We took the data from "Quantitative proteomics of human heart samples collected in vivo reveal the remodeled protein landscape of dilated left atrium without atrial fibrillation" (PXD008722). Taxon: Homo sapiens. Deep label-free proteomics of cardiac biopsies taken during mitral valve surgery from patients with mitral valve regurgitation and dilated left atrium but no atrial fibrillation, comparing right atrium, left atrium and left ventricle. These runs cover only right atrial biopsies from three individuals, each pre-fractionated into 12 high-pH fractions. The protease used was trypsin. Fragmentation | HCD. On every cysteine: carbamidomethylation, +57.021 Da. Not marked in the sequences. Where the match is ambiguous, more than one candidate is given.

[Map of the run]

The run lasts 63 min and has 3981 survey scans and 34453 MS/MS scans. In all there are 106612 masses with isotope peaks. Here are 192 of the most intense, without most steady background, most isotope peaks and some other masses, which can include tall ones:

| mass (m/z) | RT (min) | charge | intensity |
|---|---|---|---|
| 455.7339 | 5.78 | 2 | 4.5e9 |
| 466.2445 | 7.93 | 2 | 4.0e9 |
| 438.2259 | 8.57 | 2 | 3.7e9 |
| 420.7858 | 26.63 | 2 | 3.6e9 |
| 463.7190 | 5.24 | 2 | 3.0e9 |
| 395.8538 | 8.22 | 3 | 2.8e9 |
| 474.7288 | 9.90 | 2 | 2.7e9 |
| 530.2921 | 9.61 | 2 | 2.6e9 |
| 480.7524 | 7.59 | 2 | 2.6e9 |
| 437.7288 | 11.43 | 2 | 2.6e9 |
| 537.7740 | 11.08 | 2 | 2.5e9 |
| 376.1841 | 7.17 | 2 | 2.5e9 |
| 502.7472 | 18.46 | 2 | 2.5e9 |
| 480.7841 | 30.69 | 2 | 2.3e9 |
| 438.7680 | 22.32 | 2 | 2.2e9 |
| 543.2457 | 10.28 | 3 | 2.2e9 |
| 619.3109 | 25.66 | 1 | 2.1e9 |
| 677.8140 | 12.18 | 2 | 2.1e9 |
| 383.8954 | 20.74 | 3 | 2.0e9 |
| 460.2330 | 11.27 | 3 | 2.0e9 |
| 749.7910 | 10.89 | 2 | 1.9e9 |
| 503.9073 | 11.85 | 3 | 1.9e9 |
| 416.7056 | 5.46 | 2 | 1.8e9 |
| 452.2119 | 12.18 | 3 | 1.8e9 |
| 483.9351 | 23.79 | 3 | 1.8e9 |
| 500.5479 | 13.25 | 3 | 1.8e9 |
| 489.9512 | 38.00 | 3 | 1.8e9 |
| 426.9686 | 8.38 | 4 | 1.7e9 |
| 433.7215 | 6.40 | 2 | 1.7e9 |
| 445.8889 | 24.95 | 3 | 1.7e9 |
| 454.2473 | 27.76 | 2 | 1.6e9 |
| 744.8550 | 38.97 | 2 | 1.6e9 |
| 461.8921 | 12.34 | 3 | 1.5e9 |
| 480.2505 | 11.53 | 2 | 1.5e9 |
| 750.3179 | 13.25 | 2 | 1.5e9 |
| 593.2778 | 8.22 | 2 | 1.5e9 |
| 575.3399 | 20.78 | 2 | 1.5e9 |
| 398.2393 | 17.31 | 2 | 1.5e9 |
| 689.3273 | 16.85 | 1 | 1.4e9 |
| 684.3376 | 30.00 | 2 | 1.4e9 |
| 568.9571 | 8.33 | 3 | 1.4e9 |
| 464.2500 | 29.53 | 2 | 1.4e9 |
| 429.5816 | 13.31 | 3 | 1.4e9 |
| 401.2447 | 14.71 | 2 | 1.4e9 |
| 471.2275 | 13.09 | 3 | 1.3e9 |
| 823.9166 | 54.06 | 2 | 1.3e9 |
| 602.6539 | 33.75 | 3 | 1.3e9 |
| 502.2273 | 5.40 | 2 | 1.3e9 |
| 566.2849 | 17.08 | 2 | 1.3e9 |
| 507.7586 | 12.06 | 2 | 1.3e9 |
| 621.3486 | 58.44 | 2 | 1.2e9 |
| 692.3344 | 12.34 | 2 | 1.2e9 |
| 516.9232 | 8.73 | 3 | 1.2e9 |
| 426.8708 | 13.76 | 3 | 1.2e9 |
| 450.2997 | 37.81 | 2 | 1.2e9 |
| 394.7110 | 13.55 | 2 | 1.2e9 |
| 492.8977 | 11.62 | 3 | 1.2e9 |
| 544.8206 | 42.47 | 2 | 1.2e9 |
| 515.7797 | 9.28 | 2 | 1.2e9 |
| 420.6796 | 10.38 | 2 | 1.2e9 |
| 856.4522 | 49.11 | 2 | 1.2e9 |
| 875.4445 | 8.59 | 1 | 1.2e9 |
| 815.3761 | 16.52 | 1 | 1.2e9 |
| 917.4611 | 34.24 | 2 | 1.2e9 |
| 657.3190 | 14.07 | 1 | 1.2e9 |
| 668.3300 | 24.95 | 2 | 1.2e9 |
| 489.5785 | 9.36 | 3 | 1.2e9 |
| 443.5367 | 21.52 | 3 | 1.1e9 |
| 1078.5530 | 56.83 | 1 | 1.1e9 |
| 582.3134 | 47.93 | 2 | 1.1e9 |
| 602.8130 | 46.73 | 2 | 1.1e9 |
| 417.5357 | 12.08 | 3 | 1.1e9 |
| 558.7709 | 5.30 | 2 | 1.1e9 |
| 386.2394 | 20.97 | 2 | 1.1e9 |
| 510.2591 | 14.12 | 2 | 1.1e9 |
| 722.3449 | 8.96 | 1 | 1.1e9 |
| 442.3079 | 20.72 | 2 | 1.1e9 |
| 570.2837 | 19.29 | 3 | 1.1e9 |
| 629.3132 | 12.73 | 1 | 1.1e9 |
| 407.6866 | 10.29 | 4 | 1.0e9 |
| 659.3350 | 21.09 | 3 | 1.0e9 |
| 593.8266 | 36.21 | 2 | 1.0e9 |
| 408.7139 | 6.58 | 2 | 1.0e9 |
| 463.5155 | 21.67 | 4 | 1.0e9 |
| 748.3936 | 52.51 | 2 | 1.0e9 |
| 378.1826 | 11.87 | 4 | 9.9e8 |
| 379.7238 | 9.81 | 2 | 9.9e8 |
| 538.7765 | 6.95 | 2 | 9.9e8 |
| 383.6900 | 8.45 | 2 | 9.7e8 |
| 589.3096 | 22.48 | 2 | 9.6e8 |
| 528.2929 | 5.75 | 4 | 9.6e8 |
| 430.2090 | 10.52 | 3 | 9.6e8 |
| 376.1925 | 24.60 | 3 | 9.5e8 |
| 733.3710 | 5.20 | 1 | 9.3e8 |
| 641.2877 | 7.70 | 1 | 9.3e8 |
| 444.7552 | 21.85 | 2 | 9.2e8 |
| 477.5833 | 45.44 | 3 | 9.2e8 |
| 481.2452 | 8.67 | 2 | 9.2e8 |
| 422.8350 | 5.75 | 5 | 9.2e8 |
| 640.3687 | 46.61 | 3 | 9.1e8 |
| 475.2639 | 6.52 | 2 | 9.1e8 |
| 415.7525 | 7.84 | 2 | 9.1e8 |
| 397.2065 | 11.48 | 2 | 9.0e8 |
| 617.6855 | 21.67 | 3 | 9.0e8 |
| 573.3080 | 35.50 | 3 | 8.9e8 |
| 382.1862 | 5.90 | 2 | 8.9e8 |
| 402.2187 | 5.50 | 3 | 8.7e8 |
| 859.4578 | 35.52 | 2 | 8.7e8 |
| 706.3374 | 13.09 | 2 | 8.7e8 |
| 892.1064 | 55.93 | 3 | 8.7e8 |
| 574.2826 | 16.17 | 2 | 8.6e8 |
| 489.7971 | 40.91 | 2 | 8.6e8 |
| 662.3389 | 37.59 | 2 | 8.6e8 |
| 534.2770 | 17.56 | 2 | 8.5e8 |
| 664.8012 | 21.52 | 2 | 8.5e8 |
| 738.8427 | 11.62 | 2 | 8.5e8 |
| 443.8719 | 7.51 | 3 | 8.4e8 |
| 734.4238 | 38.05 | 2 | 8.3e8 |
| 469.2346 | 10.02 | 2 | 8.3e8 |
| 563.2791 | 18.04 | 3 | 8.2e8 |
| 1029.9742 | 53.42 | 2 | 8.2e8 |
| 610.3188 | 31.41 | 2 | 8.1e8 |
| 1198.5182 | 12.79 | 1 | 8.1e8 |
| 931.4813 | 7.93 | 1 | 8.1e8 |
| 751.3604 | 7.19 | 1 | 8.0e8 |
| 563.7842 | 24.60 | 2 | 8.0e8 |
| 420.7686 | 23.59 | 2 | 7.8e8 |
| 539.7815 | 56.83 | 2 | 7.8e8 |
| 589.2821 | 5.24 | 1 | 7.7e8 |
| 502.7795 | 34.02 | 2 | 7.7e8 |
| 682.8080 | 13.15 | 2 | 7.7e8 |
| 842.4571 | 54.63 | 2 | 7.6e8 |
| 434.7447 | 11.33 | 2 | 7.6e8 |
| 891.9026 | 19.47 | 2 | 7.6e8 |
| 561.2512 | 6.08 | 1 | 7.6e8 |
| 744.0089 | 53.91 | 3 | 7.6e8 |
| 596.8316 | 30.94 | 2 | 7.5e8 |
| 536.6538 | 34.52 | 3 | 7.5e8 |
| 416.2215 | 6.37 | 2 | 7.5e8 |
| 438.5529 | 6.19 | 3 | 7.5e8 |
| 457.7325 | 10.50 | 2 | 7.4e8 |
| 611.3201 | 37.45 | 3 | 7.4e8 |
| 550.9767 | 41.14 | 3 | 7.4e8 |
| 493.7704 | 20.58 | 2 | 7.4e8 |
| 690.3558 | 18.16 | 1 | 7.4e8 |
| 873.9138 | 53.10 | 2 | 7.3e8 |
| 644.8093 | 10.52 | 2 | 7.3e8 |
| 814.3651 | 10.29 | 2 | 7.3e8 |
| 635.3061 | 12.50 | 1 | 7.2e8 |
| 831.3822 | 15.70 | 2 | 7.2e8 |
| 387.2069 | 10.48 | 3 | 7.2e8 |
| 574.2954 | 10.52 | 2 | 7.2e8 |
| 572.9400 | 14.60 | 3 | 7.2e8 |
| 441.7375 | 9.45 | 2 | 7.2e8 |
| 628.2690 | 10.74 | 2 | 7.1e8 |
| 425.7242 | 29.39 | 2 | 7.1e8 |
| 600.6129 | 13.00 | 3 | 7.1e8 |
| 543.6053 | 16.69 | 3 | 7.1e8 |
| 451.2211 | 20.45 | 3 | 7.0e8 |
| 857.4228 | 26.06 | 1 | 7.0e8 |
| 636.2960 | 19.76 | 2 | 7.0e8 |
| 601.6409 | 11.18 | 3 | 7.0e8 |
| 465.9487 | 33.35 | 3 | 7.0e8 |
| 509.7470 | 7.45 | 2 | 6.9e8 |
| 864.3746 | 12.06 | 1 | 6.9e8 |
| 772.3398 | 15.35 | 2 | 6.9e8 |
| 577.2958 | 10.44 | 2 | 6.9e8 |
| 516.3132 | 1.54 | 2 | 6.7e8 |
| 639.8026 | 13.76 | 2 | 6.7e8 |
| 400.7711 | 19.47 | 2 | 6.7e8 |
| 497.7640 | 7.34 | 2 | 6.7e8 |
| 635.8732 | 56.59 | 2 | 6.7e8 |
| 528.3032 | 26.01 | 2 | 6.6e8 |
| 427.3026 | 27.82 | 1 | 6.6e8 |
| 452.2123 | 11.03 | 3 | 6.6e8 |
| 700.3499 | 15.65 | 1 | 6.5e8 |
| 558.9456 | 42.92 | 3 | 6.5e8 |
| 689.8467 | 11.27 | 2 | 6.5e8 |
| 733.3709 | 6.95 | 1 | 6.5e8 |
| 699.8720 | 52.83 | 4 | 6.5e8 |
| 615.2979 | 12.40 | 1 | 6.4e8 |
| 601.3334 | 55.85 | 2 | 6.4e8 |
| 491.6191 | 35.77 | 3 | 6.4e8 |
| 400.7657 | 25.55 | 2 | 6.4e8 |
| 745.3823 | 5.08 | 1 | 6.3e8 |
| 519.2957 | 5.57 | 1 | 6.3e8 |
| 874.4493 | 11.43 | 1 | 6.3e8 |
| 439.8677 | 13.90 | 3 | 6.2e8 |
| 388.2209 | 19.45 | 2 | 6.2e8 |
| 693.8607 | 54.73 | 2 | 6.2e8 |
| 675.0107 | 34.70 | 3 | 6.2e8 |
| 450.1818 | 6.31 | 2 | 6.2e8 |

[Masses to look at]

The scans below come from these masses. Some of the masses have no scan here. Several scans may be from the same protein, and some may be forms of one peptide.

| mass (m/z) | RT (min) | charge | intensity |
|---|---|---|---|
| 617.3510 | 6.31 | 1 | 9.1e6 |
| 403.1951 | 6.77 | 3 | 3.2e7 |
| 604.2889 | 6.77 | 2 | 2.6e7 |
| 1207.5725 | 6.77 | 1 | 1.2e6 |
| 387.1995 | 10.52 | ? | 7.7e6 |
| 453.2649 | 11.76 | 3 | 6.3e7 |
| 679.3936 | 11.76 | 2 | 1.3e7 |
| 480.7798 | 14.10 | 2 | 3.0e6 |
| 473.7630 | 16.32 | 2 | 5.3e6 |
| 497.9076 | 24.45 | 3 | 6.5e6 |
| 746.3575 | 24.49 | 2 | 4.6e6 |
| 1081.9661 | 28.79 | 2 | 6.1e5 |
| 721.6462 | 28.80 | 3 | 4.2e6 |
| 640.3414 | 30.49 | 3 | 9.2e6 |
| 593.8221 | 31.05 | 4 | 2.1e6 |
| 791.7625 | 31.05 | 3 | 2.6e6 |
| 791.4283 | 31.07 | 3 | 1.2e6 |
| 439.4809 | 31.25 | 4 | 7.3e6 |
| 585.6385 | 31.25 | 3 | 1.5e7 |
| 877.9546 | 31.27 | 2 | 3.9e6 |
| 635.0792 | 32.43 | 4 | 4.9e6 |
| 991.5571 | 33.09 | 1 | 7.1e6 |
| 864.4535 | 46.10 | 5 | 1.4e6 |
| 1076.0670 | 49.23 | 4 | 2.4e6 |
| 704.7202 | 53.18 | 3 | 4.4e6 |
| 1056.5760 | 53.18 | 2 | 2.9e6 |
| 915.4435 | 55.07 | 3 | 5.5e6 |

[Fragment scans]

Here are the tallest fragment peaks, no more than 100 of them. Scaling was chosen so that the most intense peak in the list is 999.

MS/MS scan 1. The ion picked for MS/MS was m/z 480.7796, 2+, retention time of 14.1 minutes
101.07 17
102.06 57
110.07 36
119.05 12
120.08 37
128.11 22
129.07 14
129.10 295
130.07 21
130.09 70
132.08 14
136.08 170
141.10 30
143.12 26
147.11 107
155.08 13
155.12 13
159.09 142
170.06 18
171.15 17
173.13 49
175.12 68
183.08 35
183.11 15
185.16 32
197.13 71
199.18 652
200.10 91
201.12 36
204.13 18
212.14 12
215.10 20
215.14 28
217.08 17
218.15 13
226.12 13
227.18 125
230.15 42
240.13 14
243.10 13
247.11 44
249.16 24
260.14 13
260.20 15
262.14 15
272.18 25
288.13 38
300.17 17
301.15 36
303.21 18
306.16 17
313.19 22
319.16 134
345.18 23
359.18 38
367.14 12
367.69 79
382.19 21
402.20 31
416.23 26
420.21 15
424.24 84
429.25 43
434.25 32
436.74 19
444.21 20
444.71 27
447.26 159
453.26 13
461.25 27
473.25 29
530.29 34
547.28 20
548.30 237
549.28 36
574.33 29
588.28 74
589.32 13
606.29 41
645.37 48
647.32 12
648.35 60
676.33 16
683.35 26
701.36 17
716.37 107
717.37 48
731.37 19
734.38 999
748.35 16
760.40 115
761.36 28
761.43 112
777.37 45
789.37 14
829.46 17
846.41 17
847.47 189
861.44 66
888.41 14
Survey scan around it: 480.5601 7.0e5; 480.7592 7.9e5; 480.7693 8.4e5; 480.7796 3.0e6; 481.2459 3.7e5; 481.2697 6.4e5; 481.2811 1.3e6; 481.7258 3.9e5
Putative IDs:
1) IIWTKGDK (99%)
Annotated peaks:
y6	734.38
a2	199.18
y1-H2O	129.10
y5	548.30
y7	847.47
y4	447.26
immonium W	159.09
y3	319.16
b2	227.18
y1	147.11
y6-H2O	716.37
y7++	424.24
y6++	367.69
y1-NH3	130.09
y4-H2O	429.25
int(TK)	230.15
y6-NH3++	359.18
int(WT)	288.13
y3-H2O	301.15
y5-H2O	530.29
int(TKGD)	402.20
int(WTKG)	473.25
int(WTK)	416.23
int(IW-CO)	272.18
b5-NH3++	313.19
y7-H2O	829.46
int(IW)	300.17
y2	262.14
int(WT-CO)	260.14
int(TK-H2O)	212.14
Likely also present: AQLVDMKR (2+), giving y1 175.12, b2 200.10, y2 303.21, y3 434.25, y4 549.28, y5 648.35, y6 761.43

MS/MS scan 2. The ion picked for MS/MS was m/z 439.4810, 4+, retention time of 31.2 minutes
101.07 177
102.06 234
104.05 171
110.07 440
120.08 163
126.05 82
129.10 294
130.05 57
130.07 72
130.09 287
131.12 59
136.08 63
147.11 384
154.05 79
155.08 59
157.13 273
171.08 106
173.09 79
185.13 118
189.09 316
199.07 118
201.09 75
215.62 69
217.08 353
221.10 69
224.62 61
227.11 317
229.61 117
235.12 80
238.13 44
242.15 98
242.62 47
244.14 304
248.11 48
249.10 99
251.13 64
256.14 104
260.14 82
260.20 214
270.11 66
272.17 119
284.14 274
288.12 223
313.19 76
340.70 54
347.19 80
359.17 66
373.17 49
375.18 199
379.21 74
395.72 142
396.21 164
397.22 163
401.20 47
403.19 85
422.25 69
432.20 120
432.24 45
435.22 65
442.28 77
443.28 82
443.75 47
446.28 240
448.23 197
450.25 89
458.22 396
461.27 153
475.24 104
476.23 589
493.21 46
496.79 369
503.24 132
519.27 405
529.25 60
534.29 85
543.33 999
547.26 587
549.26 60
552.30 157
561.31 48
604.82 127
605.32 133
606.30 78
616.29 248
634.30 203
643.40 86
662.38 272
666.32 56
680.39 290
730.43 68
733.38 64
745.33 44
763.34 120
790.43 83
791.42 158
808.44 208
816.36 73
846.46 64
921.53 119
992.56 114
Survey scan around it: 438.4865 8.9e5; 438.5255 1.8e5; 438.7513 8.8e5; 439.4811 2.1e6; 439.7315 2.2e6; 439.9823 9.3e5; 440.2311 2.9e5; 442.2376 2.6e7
Putative IDs:
1) SRMTASEALQHPWLK (99%)
Annotated peaks:
y4	543.33
b4	476.23
b5	547.26
immonium H	110.07
a5	519.27
b4-H2O	458.22
y1	147.11
y8++	496.79
int(SE)	217.08
b2-NH3	227.11
int(SE-CO)	189.09
b2	244.14
y1-H2O	129.10
y5	680.39
y1-NH3	130.09
int(PW)	284.14
int(AL-CO)	157.13
b6-H2O	616.29
y3	446.28
immonium E	102.06
int(ASE)	288.12
y2	260.20
y6	808.44
b6	634.30
b3	375.18
a4	448.23
immonium Q	101.07
immonium M	104.05
y6-NH3++	396.21
int(PWL)	397.22
y6-NH3	791.42
y9-H2O++	552.30
y7++	461.27
y10++ iso1	605.32
y10++	604.82
b7	763.34
y4++	272.17
y7	921.53
int(SE-H2O)	199.07
int(AL)	185.13
b4-H2O++	229.61
y8	992.56
int(PW-CO)	256.14
int(LQ)	242.15
int(ALQH)	450.25
int(HP)	235.12
a3	347.19
int(TA)	173.09
a6	606.30
int(ALQ)	313.19
int(EA)	201.09
int(LQH)	379.21
b8-H2O	816.36
int(ASE-H2O)	270.11
p-NH3++++	435.22
b5-H2O	529.25
int(TA-H2O)	155.08
y5++	340.70
b7-H2O++	373.17
y9++	561.31
int(SEAL)	401.20
b7-H2O	745.33

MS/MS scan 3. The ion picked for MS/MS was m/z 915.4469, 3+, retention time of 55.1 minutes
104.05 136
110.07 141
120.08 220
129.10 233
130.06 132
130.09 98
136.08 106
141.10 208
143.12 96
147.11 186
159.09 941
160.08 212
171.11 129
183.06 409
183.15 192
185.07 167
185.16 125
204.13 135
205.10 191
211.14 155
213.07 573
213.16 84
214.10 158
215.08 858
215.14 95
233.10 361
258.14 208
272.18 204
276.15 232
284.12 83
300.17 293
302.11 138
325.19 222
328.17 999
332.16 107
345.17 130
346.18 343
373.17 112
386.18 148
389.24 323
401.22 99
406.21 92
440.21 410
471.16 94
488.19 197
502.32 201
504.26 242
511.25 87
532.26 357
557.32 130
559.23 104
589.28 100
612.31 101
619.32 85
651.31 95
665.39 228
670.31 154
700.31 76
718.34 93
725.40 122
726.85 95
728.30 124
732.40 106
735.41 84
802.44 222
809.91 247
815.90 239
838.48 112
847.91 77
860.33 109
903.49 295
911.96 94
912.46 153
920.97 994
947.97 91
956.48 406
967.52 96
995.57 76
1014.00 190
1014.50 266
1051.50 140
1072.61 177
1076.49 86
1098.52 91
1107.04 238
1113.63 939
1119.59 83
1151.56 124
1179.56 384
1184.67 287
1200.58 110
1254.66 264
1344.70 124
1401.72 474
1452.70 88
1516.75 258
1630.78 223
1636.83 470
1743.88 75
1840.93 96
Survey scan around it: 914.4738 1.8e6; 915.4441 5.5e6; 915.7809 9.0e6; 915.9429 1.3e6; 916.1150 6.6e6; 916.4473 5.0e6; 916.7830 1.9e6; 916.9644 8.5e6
Putative IDs:
1) MTLWWDAPLNDGCAPITHYIIEK (99%)
Annotated peaks:
b3-H2O	328.17
y16++	920.97
immonium W	159.09
y9	1113.63
b2-H2O	215.08
y12	1401.72
int(PLND)	440.21
y17++	956.48
b2	233.10
b4	532.26
b3	346.18
y3	389.24
y7	903.49
int(LW)	300.17
y10	1184.67
y18++ iso1	1014.50
y13	1516.75
a4	504.26
y14++	815.90
y19++	1107.04
y1-H2O	129.10
y2	276.15
y5	665.39
y14	1630.78
y6	802.44
int(PLN)	325.19
y2-H2O	258.14
int(LW-CO)	272.18
y4	502.32
int(WWD)	488.19
int(PL-CO)	183.15
a2	205.10
y18++	1014.00
y1	147.11
int(PL)	211.14
y16-NH3++	912.46
immonium H	110.07
int(WD)	302.11
immonium M	104.05
y9++	557.32
int(WW-CO)	345.17
y11	1344.70
int(PITHYI)	725.40
int(WW)	373.17
immonium Y	136.08
int(WWDA)	559.23
int(PITHY)	612.31
int(TLW)	401.22
y1-NH3	130.09
y16	1840.93
int(TL)	215.14
y16-H2O++	911.96
b5	718.34
y17-NH3++	947.97
y19-NH3++	1098.52
int(DAP)	284.12
y15	1743.88

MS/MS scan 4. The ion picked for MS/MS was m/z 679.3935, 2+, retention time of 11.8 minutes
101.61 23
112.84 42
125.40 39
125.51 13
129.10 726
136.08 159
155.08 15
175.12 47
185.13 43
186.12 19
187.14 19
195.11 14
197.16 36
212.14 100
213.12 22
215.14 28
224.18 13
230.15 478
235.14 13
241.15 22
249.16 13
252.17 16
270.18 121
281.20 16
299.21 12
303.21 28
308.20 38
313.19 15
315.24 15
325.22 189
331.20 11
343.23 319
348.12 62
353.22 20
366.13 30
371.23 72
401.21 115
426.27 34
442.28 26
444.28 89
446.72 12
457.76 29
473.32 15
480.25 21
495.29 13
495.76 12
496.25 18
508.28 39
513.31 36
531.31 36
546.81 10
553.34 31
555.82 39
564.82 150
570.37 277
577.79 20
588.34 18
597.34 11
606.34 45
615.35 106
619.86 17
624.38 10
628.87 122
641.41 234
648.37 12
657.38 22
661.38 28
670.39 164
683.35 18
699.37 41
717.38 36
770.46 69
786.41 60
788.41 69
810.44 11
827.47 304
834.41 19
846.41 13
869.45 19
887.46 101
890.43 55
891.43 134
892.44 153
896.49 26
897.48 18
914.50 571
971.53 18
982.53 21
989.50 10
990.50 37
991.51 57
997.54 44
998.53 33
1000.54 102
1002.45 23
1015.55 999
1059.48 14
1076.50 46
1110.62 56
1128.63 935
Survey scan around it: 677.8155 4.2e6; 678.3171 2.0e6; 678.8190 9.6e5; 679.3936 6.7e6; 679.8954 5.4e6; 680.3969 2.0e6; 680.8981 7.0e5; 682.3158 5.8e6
Putative IDs:
1) TKLTSGEAPGIRK (99%)
Annotated peaks:
y10	1015.55
y11	1128.63
y1-H2O	129.10
y9	914.50
b2	230.15
b3	343.23
y8	827.47
y5	570.37
y6	641.41
b3-H2O	325.22
p-H2O++	670.39
y11++	564.82
y12++	628.87
b2-H2O	212.14
b4	444.28
b8	788.41
y7	770.46
y11-H2O	1110.62
b12++	606.34
y10-H2O	997.54
y10++	508.28
y11-H2O++	555.82
b7	717.38
b5	531.31
b4-H2O	426.27
y10-NH3	998.53
y5-NH3	553.34
y9++	457.76
y2	303.21
int(LT)	215.14
y9-H2O	896.49
b2-NH3	213.12
int(LT-CO)	187.14
b6	588.34
y9-NH3	897.48
y12-H2O++	619.86
y4	473.32
int(PG)	155.08
a3	315.24
b12-H2O++	597.34
y8-NH3	810.44
y6-NH3	624.38

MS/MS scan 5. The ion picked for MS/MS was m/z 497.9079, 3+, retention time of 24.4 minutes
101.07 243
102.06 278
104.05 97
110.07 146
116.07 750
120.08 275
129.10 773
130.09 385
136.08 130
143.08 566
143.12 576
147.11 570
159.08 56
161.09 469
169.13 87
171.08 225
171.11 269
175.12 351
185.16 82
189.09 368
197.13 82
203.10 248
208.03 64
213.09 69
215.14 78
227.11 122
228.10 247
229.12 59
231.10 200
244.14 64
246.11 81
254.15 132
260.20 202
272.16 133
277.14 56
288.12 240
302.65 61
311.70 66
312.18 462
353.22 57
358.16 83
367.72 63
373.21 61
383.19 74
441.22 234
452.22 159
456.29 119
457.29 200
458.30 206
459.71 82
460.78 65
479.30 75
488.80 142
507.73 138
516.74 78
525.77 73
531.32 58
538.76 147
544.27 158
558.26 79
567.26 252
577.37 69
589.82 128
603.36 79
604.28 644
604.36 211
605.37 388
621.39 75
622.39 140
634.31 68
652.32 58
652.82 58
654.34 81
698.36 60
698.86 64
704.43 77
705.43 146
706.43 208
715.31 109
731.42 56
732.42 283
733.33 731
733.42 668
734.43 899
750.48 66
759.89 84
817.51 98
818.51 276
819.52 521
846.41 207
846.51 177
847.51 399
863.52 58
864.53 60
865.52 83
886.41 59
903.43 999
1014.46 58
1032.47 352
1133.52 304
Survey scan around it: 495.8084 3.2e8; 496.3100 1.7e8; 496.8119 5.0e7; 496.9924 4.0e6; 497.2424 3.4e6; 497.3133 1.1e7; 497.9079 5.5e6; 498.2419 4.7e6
Putative IDs:
1) STGLTEGLEYEHR (99%)
Annotated peaks:
y7	903.43
y5	733.33
y4	604.28
a2	161.09
y2	312.18
b2	189.09
y8	1032.47
y1	175.12
y9	1133.52
immonium E	102.06
y9++	567.26
b3-H2O	228.10
int(TEG)	288.12
y3	441.22
b2-H2O	171.08
y6	846.41
y7++	452.22
immonium H	110.07
y8-H2O++	507.73
int(TGL)	272.16
int(TGL-H2O)	254.15
immonium Y	136.08
y5-H2O	715.31
y5-H2O++	358.16
b3	246.11
y9-H2O++	558.26
y8++	516.74
y4++	302.65
int(TGLT)	373.21
y7-NH3	886.41
y8-H2O	1014.46
y11++ iso1	652.82
y11++	652.32

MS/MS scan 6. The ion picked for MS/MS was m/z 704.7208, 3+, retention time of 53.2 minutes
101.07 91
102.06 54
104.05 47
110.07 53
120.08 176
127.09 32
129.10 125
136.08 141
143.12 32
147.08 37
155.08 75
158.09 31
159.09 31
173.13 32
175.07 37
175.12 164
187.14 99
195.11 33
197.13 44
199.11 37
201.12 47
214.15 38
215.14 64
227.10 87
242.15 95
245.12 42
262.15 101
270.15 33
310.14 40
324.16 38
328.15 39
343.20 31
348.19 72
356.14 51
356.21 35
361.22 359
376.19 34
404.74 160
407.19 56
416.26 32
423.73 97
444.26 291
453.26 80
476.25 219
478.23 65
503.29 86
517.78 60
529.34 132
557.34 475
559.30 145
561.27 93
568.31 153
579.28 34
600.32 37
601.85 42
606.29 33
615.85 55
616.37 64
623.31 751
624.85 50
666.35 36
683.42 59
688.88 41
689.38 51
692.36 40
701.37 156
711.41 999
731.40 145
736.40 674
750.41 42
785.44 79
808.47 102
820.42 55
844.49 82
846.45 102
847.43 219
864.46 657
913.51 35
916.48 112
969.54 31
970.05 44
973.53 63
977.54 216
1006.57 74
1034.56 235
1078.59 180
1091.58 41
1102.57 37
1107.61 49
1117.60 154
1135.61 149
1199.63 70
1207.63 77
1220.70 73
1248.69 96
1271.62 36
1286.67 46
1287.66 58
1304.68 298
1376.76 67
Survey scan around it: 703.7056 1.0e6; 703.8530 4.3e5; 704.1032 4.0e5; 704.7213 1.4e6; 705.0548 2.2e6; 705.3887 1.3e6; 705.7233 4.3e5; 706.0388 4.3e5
Putative IDs:
1) SSIRIPGPPETLQIFDVSR (99%)
Annotated peaks:
b7	711.41
y5	623.31
y6	736.40
y7	864.46
b5	557.34
y3	361.22
y11	1304.68
b4	444.26
b10	1034.56
y7-NH3	847.43
y4	476.25
y8	977.54
y9	1078.59
immonium F	120.08
y1	175.12
b8++	404.74
y12++	701.37
b11-H2O	1117.60
b11++	568.31
b11	1135.61
b11-H2O++	559.30
a5	529.34
b8	808.47
y7-H2O	846.45
y2	262.15
int(TL-CO)	187.14
y7-H2O++	423.73
b12	1248.69
int(LQ)	242.15
immonium Q	101.07
int(PE)	227.10
b9++	453.26
y10	1207.63
int(PG)	155.08
a10	1006.57
a12	1220.70
b13	1376.76
int(PGPPE)	478.23
int(TL)	215.14
b10++	517.78
a7	683.42
y11-NH3	1287.66
b12-H2O++	615.85
immonium E	102.06
b13++ iso1	689.38
b12++	624.85
a11	1107.61
int(SI)	201.12
y11-H2O	1286.67
int(TL-H2O)	197.13
y17++ iso1	970.05
y2-NH3	245.12
b13++	688.88
y12-H2O++	692.36
int(PET-H2O)	310.14
int(PET)	328.15
int(LQ-CO)	214.15
int(PPE)	324.16
b2	175.07
int(PE-CO)	199.11
a2	147.08
int(PPETLQ)	666.35
b7++	356.21
int(IFD)	376.19
int(PGPPET)	579.28
b3-H2O	270.15
y5-NH3	606.29
int(PP)	195.11
a4	416.26
int(SI-CO)	173.13
int(PG-CO)	127.09
y17++	969.54
y1-NH3	158.09
int(TLQ)	343.20

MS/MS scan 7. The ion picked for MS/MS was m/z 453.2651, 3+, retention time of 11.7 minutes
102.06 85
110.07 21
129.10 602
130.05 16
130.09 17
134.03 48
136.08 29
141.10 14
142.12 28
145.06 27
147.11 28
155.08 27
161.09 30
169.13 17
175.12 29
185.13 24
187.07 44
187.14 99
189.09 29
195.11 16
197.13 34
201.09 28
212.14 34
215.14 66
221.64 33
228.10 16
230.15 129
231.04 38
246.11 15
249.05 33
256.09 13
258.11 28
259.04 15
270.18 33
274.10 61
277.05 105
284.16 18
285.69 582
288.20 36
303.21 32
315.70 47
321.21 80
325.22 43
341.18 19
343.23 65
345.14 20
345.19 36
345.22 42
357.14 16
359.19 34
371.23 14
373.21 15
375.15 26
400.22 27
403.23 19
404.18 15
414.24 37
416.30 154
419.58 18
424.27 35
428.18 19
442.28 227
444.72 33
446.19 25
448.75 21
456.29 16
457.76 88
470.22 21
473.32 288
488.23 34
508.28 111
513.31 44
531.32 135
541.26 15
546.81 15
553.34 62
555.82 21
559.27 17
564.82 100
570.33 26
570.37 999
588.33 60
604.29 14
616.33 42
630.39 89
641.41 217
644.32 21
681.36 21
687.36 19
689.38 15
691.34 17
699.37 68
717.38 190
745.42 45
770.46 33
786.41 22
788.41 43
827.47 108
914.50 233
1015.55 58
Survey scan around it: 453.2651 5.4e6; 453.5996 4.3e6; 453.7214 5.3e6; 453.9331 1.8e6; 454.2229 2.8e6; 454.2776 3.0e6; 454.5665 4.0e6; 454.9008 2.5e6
Same neutral mass as scan 4, at another charge and at about the same time. Recurring here: scan 4's y5, y6, y8, y9, y9++, y10, y10++ and y11++.
Putative IDs:
1) TKLTSGEAPGIRK (99%)
Annotated peaks:
y5	570.37
y1-H2O	129.10
y5++	285.69
y4	473.32
y9	914.50
y6	641.41
b7	717.38
y3	416.30
b2	230.15
y10++	508.28
y8	827.47
y11++	564.82
int(LT-CO)	187.14
y9++	457.76
immonium E	102.06
y6++	321.21
b7-H2O	699.37
int(LT)	215.14
b3	343.23
y5-NH3	553.34
int(SGE)	274.10
b6	588.33
y10	1015.55
int(GE)	187.07
b8	788.41
b3-H2O	325.22
y8++	414.24
int(PGIR)	424.27
int(LT-H2O)	197.13
b7++	359.19
b2-H2O	212.14
y2	303.21
int(TS-CO)	161.09
int(TS)	189.09
int(GEA)	258.11
y1	147.11
int(EA)	201.09
int(PG)	155.08
int(SG)	145.06
int(TSGE)	375.15
b6-H2O	570.33
y9-H2O++	448.75
y11-H2O++	555.82
int(SGEA)	345.14
y12+++	419.58
y1-NH3	130.09
y4-NH3	456.29
int(TSG-H2O)	228.10
a7	689.38
int(TSG)	246.11
int(SGE-H2O)	256.09

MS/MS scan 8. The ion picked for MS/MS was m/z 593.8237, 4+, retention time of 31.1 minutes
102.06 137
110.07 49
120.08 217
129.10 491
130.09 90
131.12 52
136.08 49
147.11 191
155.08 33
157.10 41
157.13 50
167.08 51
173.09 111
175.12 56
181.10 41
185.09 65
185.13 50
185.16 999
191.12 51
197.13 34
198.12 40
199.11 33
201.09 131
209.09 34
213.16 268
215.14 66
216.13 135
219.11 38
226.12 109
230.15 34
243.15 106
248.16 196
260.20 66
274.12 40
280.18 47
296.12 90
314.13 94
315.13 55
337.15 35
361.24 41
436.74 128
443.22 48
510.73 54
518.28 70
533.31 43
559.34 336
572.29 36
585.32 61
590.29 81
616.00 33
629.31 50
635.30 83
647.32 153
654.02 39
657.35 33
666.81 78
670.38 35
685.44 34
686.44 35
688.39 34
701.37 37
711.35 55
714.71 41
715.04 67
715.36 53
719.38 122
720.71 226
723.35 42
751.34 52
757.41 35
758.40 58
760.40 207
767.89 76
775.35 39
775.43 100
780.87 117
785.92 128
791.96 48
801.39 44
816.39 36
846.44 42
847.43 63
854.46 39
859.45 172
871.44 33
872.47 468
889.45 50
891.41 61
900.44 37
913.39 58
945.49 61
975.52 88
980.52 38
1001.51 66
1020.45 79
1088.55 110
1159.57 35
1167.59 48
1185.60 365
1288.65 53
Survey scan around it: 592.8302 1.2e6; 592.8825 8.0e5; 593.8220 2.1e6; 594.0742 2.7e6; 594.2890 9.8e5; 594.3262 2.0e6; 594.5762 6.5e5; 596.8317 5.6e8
Putative IDs:
1) VIAENKFGLSKPSEPSEPTITK (99%)
Annotated peaks:
a2	185.16
y1-H2O	129.10
y8	872.47
y11	1185.60
y5	559.34
b2	213.16
y20+++	720.71
immonium F	120.08
y2	248.16
y1	147.11
immonium E	102.06
int(SK)	216.13
int(AE)	201.09
y15++	785.92
y8++	436.74
int(AE-CO)	173.09
y10	1088.55
int(NK)	243.15
int(PSE)	314.13
y1-NH3	130.09
int(PSE-H2O)	296.12
int(TI)	215.14
y9	1001.51
int(PS)	185.09
y21+++	758.40
int(AEN)	315.13
int(PS-H2O)	167.08
int(IA-CO)	157.13
int(IA)	185.13
int(AENK)	443.22
y11-H2O	1167.59
y5++	280.18
int(PS-CO)	157.10
y3	361.24
int(PT-H2O)	181.10
int(SK-H2O)	198.12
y18+++	654.02
y8-H2O	854.46
y18++	980.52
y6-H2O	670.38
y14++	757.41
int(TI-H2O)	197.13
y2-H2O	230.15
y6	688.39
int(PT)	199.11
y12++	657.35
y17+++	616.00

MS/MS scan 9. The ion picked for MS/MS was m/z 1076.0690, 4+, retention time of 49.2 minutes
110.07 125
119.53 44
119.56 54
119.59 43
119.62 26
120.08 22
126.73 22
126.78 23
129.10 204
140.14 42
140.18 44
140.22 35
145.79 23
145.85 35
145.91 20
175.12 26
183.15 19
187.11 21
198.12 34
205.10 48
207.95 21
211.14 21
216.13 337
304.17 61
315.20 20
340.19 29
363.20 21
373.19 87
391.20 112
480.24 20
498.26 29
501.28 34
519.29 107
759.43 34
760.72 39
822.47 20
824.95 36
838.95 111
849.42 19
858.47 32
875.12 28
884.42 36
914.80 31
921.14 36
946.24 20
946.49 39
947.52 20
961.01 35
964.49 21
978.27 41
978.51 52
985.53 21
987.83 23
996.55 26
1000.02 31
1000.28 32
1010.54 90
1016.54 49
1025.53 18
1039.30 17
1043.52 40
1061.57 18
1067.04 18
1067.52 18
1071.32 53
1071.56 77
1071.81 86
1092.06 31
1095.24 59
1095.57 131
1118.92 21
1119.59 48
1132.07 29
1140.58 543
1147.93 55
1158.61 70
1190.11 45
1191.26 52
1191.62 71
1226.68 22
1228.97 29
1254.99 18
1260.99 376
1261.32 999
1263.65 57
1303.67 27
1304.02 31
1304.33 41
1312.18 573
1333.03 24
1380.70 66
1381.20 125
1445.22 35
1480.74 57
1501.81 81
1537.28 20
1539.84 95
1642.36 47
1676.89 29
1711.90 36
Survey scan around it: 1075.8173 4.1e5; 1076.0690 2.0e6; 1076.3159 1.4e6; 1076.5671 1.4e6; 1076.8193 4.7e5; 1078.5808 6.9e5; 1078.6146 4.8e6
Putative IDs:
1) FGVSKPLESAPIIAEHPFVPPSAPTRPEVYHVSANAMSIR selected as M+2 (99%)
Annotated peaks:
y35+++ iso1	1261.32
y24++	1312.18
y21++	1140.58
y35+++	1260.99
int(SK)	216.13
b11-H2O	1095.57
y25++ iso1	1381.20
immonium H	110.07
b4	391.20
b16++	838.95
b5	519.29
b15	1539.84
b19++	1010.54
b4-H2O	373.19
p-NH3++++ iso2	1071.81
p-NH3++++ iso1	1071.56
y25++	1380.70
b3	304.17
y30+++	1095.24
y27++	1480.74
y23++	1263.65
y32+++	1147.93
p-NH3++++	1071.32
b10	1016.54
b2	205.10
y30++	1642.36
y22++	1190.11
y19++	1043.52
y21+++	760.72
b18++	961.01
y26++	1445.22
int(SK-H2O)	198.12
b5-H2O	501.28
b8	858.47
y20++	1092.06
int(PLESA)	498.26
int(PLE)	340.19
y21-NH3++	1132.07
b16	1676.89
y24+++	875.12
y1	175.12
immonium F	120.08
b12	1226.68
y17++	964.49
y31+++	1118.92
int(VS)	187.11
int(PL)	211.14
a4	363.20
int(VSK)	315.20
y28++	1537.28
int(PL-CO)	183.15
y8	849.42

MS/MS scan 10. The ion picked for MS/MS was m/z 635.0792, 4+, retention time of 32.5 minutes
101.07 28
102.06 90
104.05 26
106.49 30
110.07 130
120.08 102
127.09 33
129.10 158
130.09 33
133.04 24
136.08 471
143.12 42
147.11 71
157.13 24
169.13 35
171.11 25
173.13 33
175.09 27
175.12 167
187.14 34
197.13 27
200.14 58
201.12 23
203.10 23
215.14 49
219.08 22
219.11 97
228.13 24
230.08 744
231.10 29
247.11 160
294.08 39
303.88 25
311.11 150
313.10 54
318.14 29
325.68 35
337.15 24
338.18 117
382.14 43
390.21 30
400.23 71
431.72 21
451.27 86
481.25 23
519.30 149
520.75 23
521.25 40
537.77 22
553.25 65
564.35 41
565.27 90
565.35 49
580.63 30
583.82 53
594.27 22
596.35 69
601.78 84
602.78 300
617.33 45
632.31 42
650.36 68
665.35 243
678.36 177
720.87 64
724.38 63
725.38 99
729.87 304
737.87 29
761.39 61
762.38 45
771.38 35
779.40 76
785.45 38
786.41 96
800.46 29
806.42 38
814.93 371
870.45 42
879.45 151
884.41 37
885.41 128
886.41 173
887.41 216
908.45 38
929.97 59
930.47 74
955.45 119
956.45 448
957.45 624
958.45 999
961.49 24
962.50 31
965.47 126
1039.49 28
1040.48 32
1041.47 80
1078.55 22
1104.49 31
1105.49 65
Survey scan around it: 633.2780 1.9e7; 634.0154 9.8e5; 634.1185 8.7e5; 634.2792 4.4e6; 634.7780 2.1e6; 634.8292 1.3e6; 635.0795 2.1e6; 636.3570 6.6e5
Putative IDs:
1) YRSTGLTEGLEYEHRVTAINAR selected as M+1 (90%)
Annotated peaks:
immonium Y	136.08
y14++	814.93
y12++	729.87
y11++	665.35
b6	678.36
y1	175.12
y15++	879.45
y9++	519.30
immonium H	110.07
b9	965.47
y13++	786.41
immonium E	102.06
b5	565.27
b7	779.40
y16++ iso1	930.47
a6	650.36
y12-H2O++	720.87
b7-H2O	761.39
y16++	929.97
y10++	583.82
b7-NH3	762.38
y15-H2O++	870.45
y14-NH3++	806.42
b8	908.45
b7++	390.21
b10	1078.55

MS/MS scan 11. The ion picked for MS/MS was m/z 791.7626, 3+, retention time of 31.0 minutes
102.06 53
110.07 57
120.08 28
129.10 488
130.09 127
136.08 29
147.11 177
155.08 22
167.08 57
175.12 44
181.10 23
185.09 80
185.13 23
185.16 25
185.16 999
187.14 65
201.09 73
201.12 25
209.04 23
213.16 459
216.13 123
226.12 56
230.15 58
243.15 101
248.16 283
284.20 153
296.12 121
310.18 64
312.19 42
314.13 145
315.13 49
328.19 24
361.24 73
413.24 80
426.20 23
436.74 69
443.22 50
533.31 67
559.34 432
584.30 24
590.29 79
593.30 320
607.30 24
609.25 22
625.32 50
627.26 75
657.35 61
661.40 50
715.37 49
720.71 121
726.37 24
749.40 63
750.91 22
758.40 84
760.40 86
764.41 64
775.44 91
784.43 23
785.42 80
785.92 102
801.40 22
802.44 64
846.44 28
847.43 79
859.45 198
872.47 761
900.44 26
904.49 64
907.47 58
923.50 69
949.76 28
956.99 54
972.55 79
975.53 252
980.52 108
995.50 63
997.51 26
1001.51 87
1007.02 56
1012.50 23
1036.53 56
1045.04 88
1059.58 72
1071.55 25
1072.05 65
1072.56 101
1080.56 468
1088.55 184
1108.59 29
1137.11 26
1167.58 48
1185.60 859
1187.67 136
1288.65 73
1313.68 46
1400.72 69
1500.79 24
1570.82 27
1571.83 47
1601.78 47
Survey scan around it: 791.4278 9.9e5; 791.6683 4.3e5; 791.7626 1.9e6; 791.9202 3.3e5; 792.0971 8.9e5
Putative IDs:
1) VIAENKFGLSKPSEPSEPTITK selected as M+1 (99%)
Annotated peaks:
a2	185.16
y11	1185.60
y8	872.47
y1-H2O	129.10
y20++	1080.56
b2	213.16
y5	559.34
y11++	593.30
y2	248.16
b8	859.45
y10	1088.55
y1	147.11
b3	284.20
int(PSE)	314.13
b11	1187.67
y1-NH3	130.09
int(SK)	216.13
int(PSE-H2O)	296.12
y20+++	720.71
y18++	980.52
y15++	785.92
int(NK)	243.15
y20-NH3++ iso1	1072.56
y19++	1045.04
y9	1001.51
y21+++	758.40
int(PS)	185.09
p-H2O+++	785.42
b4	413.24
b9	972.55
int(PSEPSE)	627.26
int(AE)	201.09
y3	361.24
b10	1059.58
y17++	923.50
y13	1400.72
y8++	436.74
y20-NH3++	1072.05
b7	802.44
y12++	657.35
b17++	907.47
y2-H2O	230.15
int(PS-H2O)	167.08
y19-NH3++	1036.53
immonium E	102.06
int(PSEPTI)	625.32
int(AENK)	443.22
int(AEN)	315.13
y11-H2O	1167.58
y15 iso1	1571.83
y12	1313.68
int(PTI)	312.19
immonium F	120.08
y15	1570.82
b19-H2O++	997.51
y21++	1137.11
int(LS)	201.12
y20-H2O++	1071.55
b6++	328.19
b14	1500.79
y11-H2O++	584.30
b7-H2O	784.43
int(IA)	185.13
b14++	750.91

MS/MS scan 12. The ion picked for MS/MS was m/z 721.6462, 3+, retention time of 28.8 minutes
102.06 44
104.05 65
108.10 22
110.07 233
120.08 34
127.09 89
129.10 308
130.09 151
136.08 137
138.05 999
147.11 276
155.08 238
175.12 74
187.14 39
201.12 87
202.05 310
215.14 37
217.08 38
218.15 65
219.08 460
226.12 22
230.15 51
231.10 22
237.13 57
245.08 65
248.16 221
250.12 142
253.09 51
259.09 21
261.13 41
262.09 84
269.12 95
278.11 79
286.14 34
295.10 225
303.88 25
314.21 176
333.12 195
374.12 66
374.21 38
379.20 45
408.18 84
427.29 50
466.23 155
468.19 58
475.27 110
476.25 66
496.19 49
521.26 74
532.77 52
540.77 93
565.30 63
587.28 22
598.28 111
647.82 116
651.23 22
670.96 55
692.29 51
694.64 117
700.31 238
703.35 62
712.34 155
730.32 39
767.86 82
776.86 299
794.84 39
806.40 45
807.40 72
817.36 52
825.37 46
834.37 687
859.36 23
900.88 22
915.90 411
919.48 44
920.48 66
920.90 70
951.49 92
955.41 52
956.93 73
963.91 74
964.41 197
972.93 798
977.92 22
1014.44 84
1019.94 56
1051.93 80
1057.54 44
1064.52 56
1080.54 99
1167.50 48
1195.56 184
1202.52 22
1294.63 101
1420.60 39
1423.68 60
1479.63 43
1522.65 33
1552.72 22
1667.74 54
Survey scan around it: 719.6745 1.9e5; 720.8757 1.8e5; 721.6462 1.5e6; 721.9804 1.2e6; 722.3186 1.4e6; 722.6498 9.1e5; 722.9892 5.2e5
Putative IDs:
1) AM[Oxidation]NYDEEVDETREVSMTK (99%)
Annotated peaks:
y16++	972.93
y14++	834.37
b2	219.08
y15++	915.90
y1-H2O	129.10
y13++	776.86
y1	147.11
p-CH4SO+++	700.31
b2-CH4SO	155.08
y2	248.16
y16-NH3++	964.41
b3	333.12
y10	1195.56
y12++	712.34
y4	466.23
y1-NH3	130.09
int(NY-CO)	250.12
immonium Y	136.08
y11++	647.82
y10++	598.28
y11	1294.63
y9	1080.54
b3-CH4SO	269.12
y9++	540.77
y8	951.49
int(M[Oxidation]N)	262.09
y13-H2O++	767.86
int(NY)	278.11
int(DEE)	374.12
y8++	476.25
int(DE)	245.08
immonium M	104.05
y5	565.30
y12	1423.68
a4	468.19
y14	1667.74
y2-H2O	230.15
b4	496.19
y14-H2O++	825.37
y3	379.20
immonium E	102.06
int(DE-CO)	217.08
int(ET)	231.10
y13	1552.72
int(EE)	259.09

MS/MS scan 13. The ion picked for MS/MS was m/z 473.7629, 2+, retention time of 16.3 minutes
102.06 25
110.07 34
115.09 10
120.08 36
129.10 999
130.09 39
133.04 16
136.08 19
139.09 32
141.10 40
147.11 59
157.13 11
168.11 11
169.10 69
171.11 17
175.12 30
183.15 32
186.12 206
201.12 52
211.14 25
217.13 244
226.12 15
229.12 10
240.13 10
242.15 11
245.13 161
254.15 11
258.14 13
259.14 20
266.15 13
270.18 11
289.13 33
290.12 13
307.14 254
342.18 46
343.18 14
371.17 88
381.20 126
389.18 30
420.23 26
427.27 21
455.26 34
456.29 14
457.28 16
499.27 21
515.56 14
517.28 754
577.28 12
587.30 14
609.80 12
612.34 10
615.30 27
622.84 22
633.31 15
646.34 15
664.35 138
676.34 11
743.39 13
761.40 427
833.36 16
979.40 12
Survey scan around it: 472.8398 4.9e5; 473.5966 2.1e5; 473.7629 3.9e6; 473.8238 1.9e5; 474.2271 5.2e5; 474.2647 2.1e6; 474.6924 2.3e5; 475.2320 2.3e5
Putative IDs:
1) GKPFPICK (99%)
Annotated peaks:
y1-H2O	129.10
y4	517.28
y6	761.40
y2	307.14
int(PF-CO)	217.13
b2	186.12
int(PF)	245.13
y5	664.35
y6++	381.20
int(PIC)	371.17
b2-NH3	169.10
y1	147.11
int(PFP)	342.18
y1-NH3	130.09
immonium F	120.08
int(PFPI)	455.26
y2-H2O	289.13
int(PI-CO)	183.15
int(PFPIC)	615.30
y3	420.23
int(PI)	211.14
y4-H2O	499.27
y4++	259.14
immonium C(cam)	133.04
b3-NH3	266.15
y2-NH3	290.12
b2-H2O	168.11

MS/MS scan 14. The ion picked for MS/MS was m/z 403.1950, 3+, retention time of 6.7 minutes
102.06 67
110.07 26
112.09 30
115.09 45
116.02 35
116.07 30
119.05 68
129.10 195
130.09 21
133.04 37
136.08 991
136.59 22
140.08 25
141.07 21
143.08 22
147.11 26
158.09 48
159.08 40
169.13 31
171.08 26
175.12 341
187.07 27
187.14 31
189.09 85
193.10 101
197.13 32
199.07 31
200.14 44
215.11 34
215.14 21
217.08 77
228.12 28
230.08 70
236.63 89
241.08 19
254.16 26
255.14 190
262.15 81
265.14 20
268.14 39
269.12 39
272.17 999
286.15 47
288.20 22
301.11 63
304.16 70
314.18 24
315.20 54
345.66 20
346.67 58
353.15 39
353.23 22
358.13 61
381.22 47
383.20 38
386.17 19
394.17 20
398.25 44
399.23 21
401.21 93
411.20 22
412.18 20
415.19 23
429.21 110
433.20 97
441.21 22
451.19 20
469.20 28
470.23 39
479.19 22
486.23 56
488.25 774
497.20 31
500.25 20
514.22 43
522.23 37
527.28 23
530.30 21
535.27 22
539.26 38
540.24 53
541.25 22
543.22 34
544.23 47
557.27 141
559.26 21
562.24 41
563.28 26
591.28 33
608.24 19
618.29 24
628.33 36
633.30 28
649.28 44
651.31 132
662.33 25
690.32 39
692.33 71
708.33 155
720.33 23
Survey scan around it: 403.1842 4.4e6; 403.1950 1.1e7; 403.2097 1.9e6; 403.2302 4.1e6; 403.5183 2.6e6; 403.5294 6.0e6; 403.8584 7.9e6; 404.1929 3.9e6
Putative IDs:
1) AKNDAGYSEPR (98%)
Annotated peaks:
y2	272.17
immonium Y	136.08
y4	488.25
y1	175.12
y2-NH3	255.14
y6	708.33
b6	557.27
y5	651.31
b4	429.21
y3	401.21
int(SE-CO)	189.09
int(SE)	217.08
int(ND)	230.08
immonium E	102.06
int(NDA)	301.11
int(NDAG)	358.13
b6-NH3	540.24
y1-NH3	158.09
b2	200.14
int(DA-CO)	159.08
y6-H2O	690.32
y4-H2O	470.23
b6-H2O	539.26
y3-H2O	383.20
b4++	215.11
int(SE-H2O)	199.07
immonium R-NH3	112.09
y5-H2O	633.30
int(DA)	187.07
y2-H2O	254.16
b3	314.18
b7	720.33
b4-H2O	411.20
y2++	136.59
y6-H2O++	345.66
b5	500.25
b4-NH3	412.18

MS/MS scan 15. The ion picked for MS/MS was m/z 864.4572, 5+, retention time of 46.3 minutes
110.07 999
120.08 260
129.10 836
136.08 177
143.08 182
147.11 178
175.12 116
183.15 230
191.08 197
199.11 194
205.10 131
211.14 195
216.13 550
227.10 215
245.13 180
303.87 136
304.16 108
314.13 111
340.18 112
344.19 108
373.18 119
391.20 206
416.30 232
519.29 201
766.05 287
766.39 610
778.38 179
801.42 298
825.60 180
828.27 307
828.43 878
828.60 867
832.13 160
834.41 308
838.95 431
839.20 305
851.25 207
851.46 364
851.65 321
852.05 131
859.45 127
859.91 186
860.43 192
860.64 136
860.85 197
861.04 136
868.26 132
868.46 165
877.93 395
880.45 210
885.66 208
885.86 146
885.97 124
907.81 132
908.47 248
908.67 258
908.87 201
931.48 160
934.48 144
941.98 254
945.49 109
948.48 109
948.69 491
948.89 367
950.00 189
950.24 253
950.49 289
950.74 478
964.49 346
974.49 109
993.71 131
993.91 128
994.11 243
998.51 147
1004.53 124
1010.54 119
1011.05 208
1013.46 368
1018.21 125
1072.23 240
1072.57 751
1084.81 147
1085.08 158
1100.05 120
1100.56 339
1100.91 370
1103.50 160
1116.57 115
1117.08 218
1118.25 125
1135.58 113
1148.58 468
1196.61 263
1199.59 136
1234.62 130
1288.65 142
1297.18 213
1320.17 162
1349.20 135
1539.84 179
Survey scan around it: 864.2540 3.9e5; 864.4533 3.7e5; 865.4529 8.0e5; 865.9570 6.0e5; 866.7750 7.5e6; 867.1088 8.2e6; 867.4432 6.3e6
Putative IDs:
1) FGVSKPLESAPIIAEHPFVPPSAPTRPEVYHVSANAM[Oxidation]SIR selected as M+3 (85%)
Annotated peaks:
immonium H	110.07
b30+++ iso1	1072.57
y21+++ iso1	766.39
y21++	1148.58
b16++	838.95
y9	964.49
y30+++	1100.56
y8-CH4SO	801.42
y21+++	766.05
immonium F	120.08
b30+++	1072.23
y21-CH4SO++ iso1	1117.08
y24+++	880.45
b4	391.20
b5	519.29
b15	1539.84
y7	778.38
immonium Y	136.08
y24++	1320.17
b10-H2O	998.51
b2	205.10
y20++	1100.05
b4-H2O	373.18
b19++	1010.54
y1	175.12
y21-CH4SO++	1116.57
int(PLE)	340.18
b9	945.49
b3	304.16
int(PFV)	344.19

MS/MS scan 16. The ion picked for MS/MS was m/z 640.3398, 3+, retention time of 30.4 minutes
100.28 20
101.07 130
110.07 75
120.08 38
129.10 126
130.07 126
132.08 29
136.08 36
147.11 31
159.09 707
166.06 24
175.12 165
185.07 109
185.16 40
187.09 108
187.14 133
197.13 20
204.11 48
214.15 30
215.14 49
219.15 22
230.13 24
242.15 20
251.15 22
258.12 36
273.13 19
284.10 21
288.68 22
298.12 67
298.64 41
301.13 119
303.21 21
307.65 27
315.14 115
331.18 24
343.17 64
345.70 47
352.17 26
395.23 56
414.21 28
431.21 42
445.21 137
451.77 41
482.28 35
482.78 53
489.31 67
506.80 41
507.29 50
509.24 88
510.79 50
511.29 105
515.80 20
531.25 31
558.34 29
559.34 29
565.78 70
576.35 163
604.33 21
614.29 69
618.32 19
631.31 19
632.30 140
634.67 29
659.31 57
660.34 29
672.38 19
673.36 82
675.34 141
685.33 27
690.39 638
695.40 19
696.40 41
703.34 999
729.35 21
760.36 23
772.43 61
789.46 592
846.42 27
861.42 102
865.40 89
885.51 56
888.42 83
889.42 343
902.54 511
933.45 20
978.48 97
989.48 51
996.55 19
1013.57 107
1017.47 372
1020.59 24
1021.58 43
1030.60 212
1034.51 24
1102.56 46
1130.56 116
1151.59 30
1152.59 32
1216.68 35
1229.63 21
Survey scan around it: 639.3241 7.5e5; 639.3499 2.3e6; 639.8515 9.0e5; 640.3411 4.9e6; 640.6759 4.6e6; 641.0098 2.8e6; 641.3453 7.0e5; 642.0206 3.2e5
Putative IDs:
1) RESGTTAWQLVNSSVKR (99%)
Annotated peaks:
b7	703.34
immonium W	159.09
y6	690.39
y7	789.46
y8	902.54
b9	1017.47
b8	889.42
y9	1030.60
y1	175.12
y5	576.35
a7	675.34
b6	632.30
b8++	445.21
immonium Q	101.07
b10	1130.56
int(WQ)	315.14
y9-NH3	1013.57
a8	861.42
b9++	509.24
y6-NH3	673.36
b10++	565.78
b6-H2O	614.29
y4	489.31
b7-H2O++	343.17
y7-NH3	772.43
y7++	395.23
y8-NH3	885.51
a9	989.48
y9-NH3++	507.29
y6++	345.70
a10	1102.56
y8++	451.77
y9-H2O++	506.80
int(AW)	258.12
y10	1216.68
b5	531.25
int(QL-CO)	214.15
y5-H2O	558.34
p-NH3+++	634.67
b7-H2O	685.33
b6-H2O++	307.65
b7++	352.17
int(AW-CO)	230.13
y5++	288.68
b11	1229.63
y2	303.21
int(QL)	242.15
y9++	515.80
y6-H2O	672.38

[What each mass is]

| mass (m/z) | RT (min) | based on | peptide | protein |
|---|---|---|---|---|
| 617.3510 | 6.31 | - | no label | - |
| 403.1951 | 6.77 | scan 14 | AKNDAGYSEPR | TTN |
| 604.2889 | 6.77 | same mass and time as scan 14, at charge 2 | AKNDAGYSEPR | TTN |
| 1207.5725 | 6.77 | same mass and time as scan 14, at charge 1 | AKNDAGYSEPR | TTN |
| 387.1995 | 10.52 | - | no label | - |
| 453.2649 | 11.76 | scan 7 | TKLTSGEAPGIRK | TTN |
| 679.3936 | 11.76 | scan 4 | TKLTSGEAPGIRK | TTN |
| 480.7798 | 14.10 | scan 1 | IIWTKGDK | TTN |
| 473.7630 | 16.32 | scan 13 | GKPFPICK | TTN |
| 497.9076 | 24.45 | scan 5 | STGLTEGLEYEHR | TTN |
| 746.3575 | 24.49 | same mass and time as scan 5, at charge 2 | STGLTEGLEYEHR | TTN |
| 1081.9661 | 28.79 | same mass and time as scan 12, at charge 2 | AM[Oxidation]NYDEEVDETREVSMTK | TTN |
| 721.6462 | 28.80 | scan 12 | AM[Oxidation]NYDEEVDETREVSMTK | TTN |
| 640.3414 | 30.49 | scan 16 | RESGTTAWQLVNSSVKR | TTN |
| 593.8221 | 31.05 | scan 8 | VIAENKFGLSKPSEPSEPTITK | TTN |
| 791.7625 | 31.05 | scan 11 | VIAENKFGLSKPSEPSEPTITK selected as M+1 | TTN |
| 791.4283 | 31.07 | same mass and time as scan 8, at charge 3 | VIAENKFGLSKPSEPSEPTITK | TTN |
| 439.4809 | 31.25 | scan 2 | SRMTASEALQHPWLK | TTN |
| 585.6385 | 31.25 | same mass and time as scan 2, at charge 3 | SRMTASEALQHPWLK | TTN |
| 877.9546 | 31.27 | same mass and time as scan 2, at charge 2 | SRMTASEALQHPWLK | TTN |
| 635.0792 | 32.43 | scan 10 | YRSTGLTEGLEYEHRVTAINAR selected as M+1 | TTN |
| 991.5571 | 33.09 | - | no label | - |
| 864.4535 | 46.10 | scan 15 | FGVSKPLESAPIIAEHPFVPPSAPTRPEVYHVSANAM[Oxidation]SIR selected as M+3 | TTN |
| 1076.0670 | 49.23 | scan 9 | FGVSKPLESAPIIAEHPFVPPSAPTRPEVYHVSANAMSIR selected as M+2 | TTN |
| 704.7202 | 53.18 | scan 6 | SSIRIPGPPETLQIFDVSR | TTN |
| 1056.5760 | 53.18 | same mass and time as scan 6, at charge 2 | SSIRIPGPPETLQIFDVSR | TTN |
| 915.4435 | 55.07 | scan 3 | MTLWWDAPLNDGCAPITHYIIEK | TTN |

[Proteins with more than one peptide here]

- Scans 1, 2, 3, 4, 5, 6, 7, 8, 9, 10, 11, 12, 13, 14, 15 and 16: 13 peptides of Titin (TTN, Q8WZ42). These scans cover residues 28996-29018, 29547-29557, 29708-29724, 29748-29787, 30006-30013, 30854-30872, 30918-30939, 31089-31096, 31452-31464, 32121-32142, 32148-32165 and 32419-32433 of its 34350 residues.